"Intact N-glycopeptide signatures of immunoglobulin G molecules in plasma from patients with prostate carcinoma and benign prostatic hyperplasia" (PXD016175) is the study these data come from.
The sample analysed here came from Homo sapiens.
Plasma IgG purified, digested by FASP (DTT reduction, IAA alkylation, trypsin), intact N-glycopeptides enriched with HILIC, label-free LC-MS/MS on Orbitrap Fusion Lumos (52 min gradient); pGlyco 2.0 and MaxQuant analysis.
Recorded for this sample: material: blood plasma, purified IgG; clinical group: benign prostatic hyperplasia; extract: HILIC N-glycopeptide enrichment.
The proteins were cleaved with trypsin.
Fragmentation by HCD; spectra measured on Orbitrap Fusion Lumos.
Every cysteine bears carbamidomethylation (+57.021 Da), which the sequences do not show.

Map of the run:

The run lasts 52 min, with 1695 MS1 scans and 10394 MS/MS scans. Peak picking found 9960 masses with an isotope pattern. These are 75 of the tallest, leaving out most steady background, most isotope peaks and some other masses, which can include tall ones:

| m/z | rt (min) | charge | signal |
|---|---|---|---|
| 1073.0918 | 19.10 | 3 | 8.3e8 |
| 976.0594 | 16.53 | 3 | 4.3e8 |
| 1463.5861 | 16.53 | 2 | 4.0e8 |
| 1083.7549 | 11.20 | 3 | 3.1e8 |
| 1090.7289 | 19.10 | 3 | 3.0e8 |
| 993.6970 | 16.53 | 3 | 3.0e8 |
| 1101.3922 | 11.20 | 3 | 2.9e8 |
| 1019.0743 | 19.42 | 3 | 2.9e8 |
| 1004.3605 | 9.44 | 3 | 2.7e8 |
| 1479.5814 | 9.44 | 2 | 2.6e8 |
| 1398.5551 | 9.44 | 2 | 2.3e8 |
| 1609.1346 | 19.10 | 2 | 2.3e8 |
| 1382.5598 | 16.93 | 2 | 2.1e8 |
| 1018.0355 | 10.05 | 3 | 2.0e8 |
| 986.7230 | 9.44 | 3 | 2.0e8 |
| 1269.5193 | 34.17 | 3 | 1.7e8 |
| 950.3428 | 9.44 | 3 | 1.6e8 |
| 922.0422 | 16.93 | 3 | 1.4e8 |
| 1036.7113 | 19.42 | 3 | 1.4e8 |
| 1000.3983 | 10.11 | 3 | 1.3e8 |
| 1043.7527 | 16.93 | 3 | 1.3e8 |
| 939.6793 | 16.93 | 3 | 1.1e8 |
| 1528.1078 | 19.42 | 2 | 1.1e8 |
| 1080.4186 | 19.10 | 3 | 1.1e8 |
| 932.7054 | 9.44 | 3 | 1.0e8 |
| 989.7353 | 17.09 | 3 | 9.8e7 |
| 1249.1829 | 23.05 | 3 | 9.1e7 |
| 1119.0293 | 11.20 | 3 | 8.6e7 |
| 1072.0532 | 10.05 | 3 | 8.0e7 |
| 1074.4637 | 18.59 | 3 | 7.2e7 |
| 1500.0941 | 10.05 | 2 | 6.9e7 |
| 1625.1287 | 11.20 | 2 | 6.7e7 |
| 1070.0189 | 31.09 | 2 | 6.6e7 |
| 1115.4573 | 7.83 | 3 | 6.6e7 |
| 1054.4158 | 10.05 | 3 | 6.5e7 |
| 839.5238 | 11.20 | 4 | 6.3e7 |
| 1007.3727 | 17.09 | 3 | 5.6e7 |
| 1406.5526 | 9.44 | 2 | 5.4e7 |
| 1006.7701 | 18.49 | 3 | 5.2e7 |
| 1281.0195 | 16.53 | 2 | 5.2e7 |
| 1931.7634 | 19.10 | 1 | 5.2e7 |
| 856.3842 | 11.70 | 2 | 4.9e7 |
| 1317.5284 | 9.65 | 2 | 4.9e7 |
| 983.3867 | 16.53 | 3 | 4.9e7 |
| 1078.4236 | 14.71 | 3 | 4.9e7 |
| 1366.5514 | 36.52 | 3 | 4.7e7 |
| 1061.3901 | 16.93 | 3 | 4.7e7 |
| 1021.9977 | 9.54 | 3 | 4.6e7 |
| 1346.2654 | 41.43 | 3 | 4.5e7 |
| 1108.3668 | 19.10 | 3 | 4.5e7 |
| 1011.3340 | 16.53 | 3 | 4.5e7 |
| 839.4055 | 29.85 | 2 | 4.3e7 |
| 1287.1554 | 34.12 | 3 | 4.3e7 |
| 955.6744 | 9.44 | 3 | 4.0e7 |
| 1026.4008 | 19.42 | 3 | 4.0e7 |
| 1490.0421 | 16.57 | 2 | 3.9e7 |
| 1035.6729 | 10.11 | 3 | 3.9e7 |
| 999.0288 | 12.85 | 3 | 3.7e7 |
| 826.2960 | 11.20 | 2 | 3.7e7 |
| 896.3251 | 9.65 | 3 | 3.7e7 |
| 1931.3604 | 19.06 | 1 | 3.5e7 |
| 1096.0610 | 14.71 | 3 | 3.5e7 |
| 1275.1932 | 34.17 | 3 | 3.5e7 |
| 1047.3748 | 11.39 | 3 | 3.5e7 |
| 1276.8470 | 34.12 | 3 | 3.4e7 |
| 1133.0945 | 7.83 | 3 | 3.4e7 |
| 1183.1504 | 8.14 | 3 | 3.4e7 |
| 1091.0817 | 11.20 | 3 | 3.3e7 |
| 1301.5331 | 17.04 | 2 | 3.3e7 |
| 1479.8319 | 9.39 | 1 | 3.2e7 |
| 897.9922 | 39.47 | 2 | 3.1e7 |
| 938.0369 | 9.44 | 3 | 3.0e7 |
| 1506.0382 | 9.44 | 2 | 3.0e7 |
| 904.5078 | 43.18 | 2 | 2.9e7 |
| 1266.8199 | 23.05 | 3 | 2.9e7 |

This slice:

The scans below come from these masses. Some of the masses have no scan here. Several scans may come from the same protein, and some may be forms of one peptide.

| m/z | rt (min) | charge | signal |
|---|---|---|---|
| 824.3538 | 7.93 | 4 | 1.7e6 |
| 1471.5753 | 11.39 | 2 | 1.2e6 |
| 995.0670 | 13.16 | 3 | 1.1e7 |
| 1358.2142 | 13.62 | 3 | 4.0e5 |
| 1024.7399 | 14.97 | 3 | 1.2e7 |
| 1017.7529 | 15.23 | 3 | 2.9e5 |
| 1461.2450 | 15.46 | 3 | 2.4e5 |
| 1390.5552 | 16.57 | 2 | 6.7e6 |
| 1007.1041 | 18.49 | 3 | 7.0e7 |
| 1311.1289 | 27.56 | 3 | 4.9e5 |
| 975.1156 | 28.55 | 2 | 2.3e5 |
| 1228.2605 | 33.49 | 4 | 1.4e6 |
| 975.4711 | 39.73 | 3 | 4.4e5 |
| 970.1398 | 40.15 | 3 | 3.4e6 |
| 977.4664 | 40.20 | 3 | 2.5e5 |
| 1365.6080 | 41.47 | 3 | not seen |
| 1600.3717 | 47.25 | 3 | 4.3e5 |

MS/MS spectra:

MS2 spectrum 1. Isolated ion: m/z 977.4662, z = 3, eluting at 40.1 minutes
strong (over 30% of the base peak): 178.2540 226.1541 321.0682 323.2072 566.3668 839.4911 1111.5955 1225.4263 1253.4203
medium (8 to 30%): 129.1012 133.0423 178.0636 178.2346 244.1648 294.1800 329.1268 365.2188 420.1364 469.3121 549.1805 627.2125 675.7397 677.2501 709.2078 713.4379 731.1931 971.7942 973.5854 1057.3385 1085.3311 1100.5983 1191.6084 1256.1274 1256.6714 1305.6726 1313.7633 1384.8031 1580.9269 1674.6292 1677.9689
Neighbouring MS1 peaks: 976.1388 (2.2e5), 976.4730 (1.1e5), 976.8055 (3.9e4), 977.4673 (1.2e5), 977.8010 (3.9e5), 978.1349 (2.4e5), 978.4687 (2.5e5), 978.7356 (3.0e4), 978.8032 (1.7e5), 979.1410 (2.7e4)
Sequence: unknown

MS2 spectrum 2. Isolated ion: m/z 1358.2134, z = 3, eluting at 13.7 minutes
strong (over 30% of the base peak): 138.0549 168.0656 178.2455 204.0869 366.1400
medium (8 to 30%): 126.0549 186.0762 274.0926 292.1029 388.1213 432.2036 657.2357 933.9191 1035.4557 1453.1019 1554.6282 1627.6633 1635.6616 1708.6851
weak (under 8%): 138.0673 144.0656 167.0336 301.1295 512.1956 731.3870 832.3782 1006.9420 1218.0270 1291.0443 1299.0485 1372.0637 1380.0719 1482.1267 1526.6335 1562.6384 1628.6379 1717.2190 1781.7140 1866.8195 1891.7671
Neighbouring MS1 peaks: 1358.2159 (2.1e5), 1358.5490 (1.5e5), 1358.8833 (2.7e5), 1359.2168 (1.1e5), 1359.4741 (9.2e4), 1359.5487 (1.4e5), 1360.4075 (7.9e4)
Sequence: HYTNSSQDVTVPCR carrying about 2409 Da of N-glycan of unsettled composition, 90%
Source protein: Immunoglobulin alpha-2 heavy chain (P0DOX2) (or a close relative)
Assigned peaks: 432.2036 y3 | 731.3870 y6 | 301.1295 b2 | 138.0549 ox HexNAc fragment | 144.0656 ox HexNAc fragment | 168.0656 ox HexNAc-2H2O | 186.0762 ox HexNAc-H2O | 204.0869 ox HexNAc | 274.0926 ox NeuAc-H2O | 292.1029 ox NeuAc | 366.1400 ox HexHexNAc | 512.1956 ox HexHexNAcFuc | 657.2357 ox HexHexNAcNeuAc | 832.3782 Y0^2 | 933.9191 Y1^2 | 1006.9420 Y1+Fuc^2 | 1035.4557 Y2^2 | 1866.8195 Y1

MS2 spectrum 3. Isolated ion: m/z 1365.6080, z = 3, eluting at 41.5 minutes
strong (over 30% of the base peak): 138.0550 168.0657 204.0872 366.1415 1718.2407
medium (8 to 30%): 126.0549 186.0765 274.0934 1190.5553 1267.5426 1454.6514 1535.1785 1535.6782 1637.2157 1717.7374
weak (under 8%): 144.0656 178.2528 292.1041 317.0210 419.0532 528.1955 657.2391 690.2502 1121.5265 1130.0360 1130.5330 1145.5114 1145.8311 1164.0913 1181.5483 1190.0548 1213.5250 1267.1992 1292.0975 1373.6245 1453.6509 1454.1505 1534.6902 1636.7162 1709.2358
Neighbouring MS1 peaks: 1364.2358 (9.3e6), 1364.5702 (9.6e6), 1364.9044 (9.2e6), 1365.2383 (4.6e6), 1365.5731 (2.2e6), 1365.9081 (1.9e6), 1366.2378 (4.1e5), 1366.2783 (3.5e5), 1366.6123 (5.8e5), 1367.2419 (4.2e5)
Sequence: no reliable match

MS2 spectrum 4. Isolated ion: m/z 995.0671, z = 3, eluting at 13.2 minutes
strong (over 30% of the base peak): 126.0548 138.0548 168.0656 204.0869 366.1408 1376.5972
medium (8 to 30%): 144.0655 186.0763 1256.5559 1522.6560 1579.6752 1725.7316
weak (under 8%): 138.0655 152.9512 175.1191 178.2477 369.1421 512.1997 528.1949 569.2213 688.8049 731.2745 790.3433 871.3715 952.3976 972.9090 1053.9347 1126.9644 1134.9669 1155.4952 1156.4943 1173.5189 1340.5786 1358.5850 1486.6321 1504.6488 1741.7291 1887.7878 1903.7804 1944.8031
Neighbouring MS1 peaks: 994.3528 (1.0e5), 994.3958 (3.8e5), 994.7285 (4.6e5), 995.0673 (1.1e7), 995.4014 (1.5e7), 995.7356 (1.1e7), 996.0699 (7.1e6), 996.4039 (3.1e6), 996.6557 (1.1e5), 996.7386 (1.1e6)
Sequence: no reliable match

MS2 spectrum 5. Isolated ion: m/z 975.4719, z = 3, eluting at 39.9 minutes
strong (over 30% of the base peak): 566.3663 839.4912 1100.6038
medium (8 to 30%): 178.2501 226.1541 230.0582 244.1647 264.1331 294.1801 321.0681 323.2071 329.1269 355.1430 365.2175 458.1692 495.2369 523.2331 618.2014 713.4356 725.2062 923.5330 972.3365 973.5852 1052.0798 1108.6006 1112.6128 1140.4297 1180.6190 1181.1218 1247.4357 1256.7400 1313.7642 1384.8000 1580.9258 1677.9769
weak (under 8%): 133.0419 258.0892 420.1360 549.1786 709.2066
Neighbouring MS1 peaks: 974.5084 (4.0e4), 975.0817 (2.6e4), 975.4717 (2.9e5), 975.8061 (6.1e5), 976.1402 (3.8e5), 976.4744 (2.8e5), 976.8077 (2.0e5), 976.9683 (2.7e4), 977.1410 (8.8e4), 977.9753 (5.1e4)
Sequence: CCVECP[Oxidation]PCPAPPVAGPSVFLFPPKPK, 60% or CCVECPP[Oxidation]CPAPPVAGPSVFLFPPKPK, 5%
The site of the modification is ambiguous.
Source protein: Immunoglobulin heavy constant gamma 2 (IGHG2, P01859), if the peptide is right
Assigned peaks, taking the likeliest candidate: 244.1647 y2 | 566.3663 y5 | 713.4356 y6 | 973.5852 y8 | 1256.7400 y11 | 1313.7642 y12 | 1384.8000 y13 | 1580.9258 y15 | 1677.9769 y16 | 839.4912 y16^2 | 923.5330 y18^2 | 1052.0798 y20^2 | 1108.6006 y21^2 | 321.0681 b2 | 420.1360 b3 | 549.1786 b4 | 709.2066 b5 | 1247.4357 b10 | 226.1541 y2-18 | 133.0419 a1 | 258.0892 internal-PC | 294.1801 internal-PPV | 323.2071 internal-PPK | 329.1269 internal-CPA | 355.1430 internal-PCP | 365.2175 internal-APPV | 523.2331 internal-PCPAP

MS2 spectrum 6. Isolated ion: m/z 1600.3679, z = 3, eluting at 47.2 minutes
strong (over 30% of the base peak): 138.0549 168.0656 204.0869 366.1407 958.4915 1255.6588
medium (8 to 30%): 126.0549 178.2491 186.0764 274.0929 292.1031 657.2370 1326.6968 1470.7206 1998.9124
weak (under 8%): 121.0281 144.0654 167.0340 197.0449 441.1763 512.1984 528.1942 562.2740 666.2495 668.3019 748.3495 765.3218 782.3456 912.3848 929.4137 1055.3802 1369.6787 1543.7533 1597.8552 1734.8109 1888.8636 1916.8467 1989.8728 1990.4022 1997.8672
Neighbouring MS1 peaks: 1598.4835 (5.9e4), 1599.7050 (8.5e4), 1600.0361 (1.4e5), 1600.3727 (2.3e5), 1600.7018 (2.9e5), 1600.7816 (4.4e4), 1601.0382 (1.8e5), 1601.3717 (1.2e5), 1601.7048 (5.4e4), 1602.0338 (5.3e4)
Sequence: NPNNDQVFPN[Glycan:HexNAc4Hex5Fuc1NeuAc1]GTLAPSIPIWGGSWR via the M+2 peak, 90%
Source protein: IgGFc-binding protein (FCGBP, Q9Y6R7)
Assigned peaks: 562.2740 y5 | 748.3495 y6 | 958.4915 y8 | 1255.6588 y11 | 1326.6968 y12 | 1597.8552 y15 | 782.3456 b7 | 929.4137 b8 | 666.2495 b6-17 | 765.3218 b7-17 | 912.3848 b8-17 | 138.0549 ox HexNAc fragment | 144.0654 ox HexNAc fragment | 168.0656 ox HexNAc-2H2O | 186.0764 ox HexNAc-H2O | 204.0869 ox HexNAc | 274.0929 ox NeuAc-H2O | 292.1031 ox NeuAc | 366.1407 ox HexHexNAc | 512.1984 ox HexHexNAcFuc | 528.1942 ox Hex2HexNAc | 657.2370 ox HexHexNAcNeuAc | 1470.7206 Y1^2 | 1543.7533 Y1+Fuc^2 | 441.1763 internal-PNND | 668.3019 internal-PNNDQV

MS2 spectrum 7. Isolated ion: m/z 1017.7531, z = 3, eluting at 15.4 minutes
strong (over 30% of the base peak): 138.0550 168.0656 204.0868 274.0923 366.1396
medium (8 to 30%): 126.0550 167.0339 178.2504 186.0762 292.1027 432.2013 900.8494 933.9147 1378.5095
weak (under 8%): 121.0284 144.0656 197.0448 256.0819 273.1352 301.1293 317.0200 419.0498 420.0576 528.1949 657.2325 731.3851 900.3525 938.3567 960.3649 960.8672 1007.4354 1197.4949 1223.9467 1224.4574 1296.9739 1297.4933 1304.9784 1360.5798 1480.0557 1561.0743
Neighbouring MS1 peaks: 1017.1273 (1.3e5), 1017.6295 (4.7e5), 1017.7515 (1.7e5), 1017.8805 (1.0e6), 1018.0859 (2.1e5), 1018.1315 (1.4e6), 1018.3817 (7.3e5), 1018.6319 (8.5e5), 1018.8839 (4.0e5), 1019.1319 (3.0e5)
Sequence: HYTN[Glycan:HexNAc3Hex3NeuAc1]SSQDVTVPCR via the M+1 peak, 90%
Source protein: Immunoglobulin alpha-2 heavy chain (P0DOX2) (or a close relative)
Assigned peaks: 432.2013 y3 | 731.3851 y6 | 301.1293 b2 | 273.1352 a2 | 138.0550 ox HexNAc fragment | 144.0656 ox HexNAc fragment | 168.0656 ox HexNAc-2H2O | 186.0762 ox HexNAc-H2O | 204.0868 ox HexNAc | 274.0923 ox NeuAc-H2O | 292.1027 ox NeuAc | 366.1396 ox HexHexNAc | 528.1949 ox Hex2HexNAc | 657.2325 ox HexHexNAcNeuAc | 933.9147 Y1^2 | 1197.4949 Y4^2

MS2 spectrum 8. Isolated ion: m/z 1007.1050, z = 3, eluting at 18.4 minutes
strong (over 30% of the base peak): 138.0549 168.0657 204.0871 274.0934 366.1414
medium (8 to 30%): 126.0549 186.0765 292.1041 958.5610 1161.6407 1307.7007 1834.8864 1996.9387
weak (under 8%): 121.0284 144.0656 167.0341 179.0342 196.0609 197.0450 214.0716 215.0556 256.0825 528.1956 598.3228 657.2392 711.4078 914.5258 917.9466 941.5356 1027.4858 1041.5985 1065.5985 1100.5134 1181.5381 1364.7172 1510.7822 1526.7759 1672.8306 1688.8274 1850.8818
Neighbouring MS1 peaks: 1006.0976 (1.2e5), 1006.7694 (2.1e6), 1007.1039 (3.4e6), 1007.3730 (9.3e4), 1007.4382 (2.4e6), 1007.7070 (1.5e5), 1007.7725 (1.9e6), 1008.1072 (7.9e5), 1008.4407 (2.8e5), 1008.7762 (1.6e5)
Sequence: TPLTAN[Glycan:HexNAc4Hex5Fuc1NeuAc1]ITK via the M+1 peak, 90%
Source protein: Immunoglobulin alpha-2 heavy chain (P0DOX2) (or a close relative)
Assigned peaks: 598.3228 b6 | 711.4078 b7 | 138.0549 ox HexNAc fragment | 144.0656 ox HexNAc fragment | 168.0657 ox HexNAc-2H2O | 186.0765 ox HexNAc-H2O | 204.0871 ox HexNAc | 274.0934 ox NeuAc-H2O | 292.1041 ox NeuAc | 366.1414 ox HexHexNAc | 528.1956 ox Hex2HexNAc | 657.2392 ox HexHexNAcNeuAc | 958.5610 Y0 | 1161.6407 Y1 | 1307.7007 Y1+Fuc | 1364.7172 Y2 | 1510.7822 Y2+Fuc | 1526.7759 Y3 | 1688.8274 Y4 | 1850.8818 Y5

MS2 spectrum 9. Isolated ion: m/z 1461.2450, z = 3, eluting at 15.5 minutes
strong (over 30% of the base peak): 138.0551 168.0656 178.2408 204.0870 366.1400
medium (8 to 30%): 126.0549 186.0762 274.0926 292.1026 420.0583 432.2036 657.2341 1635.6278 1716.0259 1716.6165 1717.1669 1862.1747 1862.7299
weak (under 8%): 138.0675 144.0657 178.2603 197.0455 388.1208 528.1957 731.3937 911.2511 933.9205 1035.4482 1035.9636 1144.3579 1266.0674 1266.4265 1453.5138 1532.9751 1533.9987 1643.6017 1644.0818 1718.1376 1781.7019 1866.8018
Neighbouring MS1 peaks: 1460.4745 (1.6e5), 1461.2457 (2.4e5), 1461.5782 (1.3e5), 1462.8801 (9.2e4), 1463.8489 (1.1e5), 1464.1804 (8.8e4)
Sequence: not identified

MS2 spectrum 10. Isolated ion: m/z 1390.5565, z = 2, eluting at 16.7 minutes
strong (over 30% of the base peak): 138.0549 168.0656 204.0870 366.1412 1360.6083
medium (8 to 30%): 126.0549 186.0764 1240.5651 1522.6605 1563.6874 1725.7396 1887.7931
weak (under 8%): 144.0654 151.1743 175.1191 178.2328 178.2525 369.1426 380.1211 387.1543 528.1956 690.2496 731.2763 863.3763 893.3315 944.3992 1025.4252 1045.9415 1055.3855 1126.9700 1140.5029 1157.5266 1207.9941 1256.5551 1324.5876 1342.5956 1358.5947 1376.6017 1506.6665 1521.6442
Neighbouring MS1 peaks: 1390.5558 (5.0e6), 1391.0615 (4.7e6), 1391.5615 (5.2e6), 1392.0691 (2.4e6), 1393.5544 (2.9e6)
Sequence: EEQFNSTFR with an N-glycan of about 1623 Da, composition not settled, 90%
Source protein: Immunoglobulin heavy constant gamma 2 (IGHG2, P01859)
Assigned peaks: 175.1191 y1 | 387.1543 b3 | 369.1426 b3-18 | 138.0549 ox HexNAc fragment | 144.0654 ox HexNAc fragment | 168.0656 ox HexNAc-2H2O | 186.0764 ox HexNAc-H2O | 204.0870 ox HexNAc | 366.1412 ox HexHexNAc | 528.1956 ox Hex2HexNAc | 863.3763 Y3^2 | 944.3992 Y4^2 | 1025.4252 Y5^2 | 1157.5266 Y0 | 1360.6083 Y1 | 1563.6874 Y2 | 1725.7396 Y3 | 1887.7931 Y4

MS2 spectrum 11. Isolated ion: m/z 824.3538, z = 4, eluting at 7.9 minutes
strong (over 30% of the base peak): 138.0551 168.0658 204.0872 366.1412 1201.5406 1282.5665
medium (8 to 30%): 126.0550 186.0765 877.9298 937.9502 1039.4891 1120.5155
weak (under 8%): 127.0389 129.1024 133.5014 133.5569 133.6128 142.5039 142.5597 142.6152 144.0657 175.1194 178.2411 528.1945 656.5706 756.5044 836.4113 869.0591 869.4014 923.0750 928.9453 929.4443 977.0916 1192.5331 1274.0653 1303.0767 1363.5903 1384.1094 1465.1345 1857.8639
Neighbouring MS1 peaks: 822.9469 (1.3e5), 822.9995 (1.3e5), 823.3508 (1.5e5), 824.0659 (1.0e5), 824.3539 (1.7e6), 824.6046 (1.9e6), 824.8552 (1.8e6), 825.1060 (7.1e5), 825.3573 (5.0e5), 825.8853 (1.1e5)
Sequence: unidentified

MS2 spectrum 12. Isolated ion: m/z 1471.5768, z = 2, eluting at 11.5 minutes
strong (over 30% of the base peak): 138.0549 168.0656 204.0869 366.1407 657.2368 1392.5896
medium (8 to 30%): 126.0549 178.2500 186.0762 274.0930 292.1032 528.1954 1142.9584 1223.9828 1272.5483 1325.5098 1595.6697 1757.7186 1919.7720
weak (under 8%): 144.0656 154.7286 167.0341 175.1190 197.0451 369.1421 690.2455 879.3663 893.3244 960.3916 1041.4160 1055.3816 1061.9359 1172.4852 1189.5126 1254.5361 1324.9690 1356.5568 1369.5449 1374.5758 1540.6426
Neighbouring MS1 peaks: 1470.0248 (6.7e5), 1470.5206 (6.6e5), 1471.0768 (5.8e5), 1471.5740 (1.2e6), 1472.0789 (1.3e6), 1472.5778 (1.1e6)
Sequence: unidentified

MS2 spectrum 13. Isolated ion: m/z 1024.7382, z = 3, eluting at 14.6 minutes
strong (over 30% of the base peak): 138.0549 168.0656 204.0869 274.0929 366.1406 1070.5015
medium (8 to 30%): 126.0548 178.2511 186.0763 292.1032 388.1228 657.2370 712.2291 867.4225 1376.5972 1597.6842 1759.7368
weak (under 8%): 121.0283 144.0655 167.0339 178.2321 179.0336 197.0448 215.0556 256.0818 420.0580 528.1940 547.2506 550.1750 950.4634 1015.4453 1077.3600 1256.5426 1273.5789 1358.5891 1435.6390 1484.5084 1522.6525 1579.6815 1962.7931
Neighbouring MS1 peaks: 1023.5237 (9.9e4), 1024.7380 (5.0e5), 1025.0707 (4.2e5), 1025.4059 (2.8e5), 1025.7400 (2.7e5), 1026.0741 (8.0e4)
Sequence: no confident match

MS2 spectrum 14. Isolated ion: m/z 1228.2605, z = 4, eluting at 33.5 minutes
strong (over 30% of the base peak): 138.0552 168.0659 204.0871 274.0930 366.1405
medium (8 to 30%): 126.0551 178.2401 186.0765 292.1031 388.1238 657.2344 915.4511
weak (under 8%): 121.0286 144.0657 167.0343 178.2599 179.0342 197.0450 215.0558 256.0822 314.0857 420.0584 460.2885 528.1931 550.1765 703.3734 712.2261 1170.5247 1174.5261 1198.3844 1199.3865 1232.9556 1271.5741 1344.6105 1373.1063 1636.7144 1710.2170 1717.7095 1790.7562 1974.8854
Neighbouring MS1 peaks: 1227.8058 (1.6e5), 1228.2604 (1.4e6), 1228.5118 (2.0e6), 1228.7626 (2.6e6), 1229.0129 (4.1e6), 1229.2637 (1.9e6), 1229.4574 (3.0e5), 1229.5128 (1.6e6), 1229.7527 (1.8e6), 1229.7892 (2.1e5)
Sequence: no peptide assigned

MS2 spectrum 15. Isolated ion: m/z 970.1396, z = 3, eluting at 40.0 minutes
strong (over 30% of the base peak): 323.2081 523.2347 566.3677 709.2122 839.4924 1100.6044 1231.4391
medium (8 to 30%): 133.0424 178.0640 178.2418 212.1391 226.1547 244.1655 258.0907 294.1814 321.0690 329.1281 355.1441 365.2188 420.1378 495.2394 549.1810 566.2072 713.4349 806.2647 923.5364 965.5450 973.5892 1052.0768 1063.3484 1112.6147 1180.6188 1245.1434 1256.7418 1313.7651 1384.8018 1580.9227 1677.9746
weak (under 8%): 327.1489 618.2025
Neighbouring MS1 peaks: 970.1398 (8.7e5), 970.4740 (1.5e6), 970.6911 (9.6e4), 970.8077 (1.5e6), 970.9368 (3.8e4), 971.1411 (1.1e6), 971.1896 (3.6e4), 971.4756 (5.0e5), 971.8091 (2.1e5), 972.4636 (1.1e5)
Sequence: CCVECPPCPAPPVAGPSVFLFPPKPK, 99%
Source protein: Immunoglobulin heavy constant gamma 2 (IGHG2, P01859)
Assigned peaks: 244.1655 y2 | 566.3677 y5 | 713.4349 y6 | 973.5892 y8 | 1256.7418 y11 | 1313.7651 y12 | 1384.8018 y13 | 1580.9227 y15 | 1677.9746 y16 | 839.4924 y16^2 | 923.5364 y18^2 | 1052.0768 y20^2 | 1100.6044 y21^2 | 1180.6188 y22^2 | 1245.1434 y23^2 | 321.0690 b2 | 420.1378 b3 | 549.1810 b4 | 709.2122 b5 | 806.2647 b6 | 1063.3484 b8 | 1231.4391 b10 | 226.1547 y2-18 | 133.0424 a1 | 258.0907 internal-CP | 294.1814 internal-PPV | 323.2081 internal-PPK | 329.1281 internal-CPA | 355.1441 internal-CPP | 365.2188 internal-APPV | 523.2347 internal-PPCPA

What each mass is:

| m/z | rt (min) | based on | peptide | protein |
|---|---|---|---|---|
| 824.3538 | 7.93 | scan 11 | not assigned | - |
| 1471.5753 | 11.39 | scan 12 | not assigned | - |
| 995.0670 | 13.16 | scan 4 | not assigned | - |
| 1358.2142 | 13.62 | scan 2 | HYTNSSQDVTVPCR, glycosylated (about 2409 Da of glycan, composition uncertain) | Immunoglobulin alpha-2 heavy chain (P0DOX2) (or a close relative) |
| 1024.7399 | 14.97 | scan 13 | not assigned | - |
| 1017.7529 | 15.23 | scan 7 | HYTN[Glycan:HexNAc3Hex3NeuAc1]SSQDVTVPCR via the M+1 peak | Immunoglobulin alpha-2 heavy chain (P0DOX2) (or a close relative) |
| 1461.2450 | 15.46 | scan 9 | not assigned | - |
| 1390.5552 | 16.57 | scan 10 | EEQFNSTFR plus an N-glycan near 1623 Da; its composition is open | IGHG2 |
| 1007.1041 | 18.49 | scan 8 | TPLTAN[Glycan:HexNAc4Hex5Fuc1NeuAc1]ITK via the M+1 peak | Immunoglobulin alpha-2 heavy chain (P0DOX2) (or a close relative) |
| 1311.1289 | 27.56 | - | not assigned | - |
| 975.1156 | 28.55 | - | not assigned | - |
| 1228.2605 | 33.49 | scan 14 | not assigned | - |
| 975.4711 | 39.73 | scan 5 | CCVECP[Oxidation]PCPAPPVAGPSVFLFPPKPK (uncertain) | IGHG2, if the peptide is right |
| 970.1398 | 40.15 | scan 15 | CCVECPPCPAPPVAGPSVFLFPPKPK | IGHG2 |
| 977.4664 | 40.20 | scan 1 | not assigned | - |
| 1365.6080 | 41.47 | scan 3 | not assigned | - |
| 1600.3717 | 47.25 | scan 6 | NPNNDQVFPN[Glycan:HexNAc4Hex5Fuc1NeuAc1]GTLAPSIPIWGGSWR via the M+2 peak | FCGBP |

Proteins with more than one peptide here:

- Scans 2, 7 and 8: 2 peptides of Immunoglobulin alpha-2 heavy chain (P0DOX2). These scans cover residues 204-217 and 315-323 of its 455 residues. Each could also come from a close relative.
- Scans 10 and 15: 2 peptides of Immunoglobulin heavy constant gamma 2 (IGHG2, P01859). These scans cover residues 102-127 and 172-180 of its 395 residues. Scan 5 may belong here too.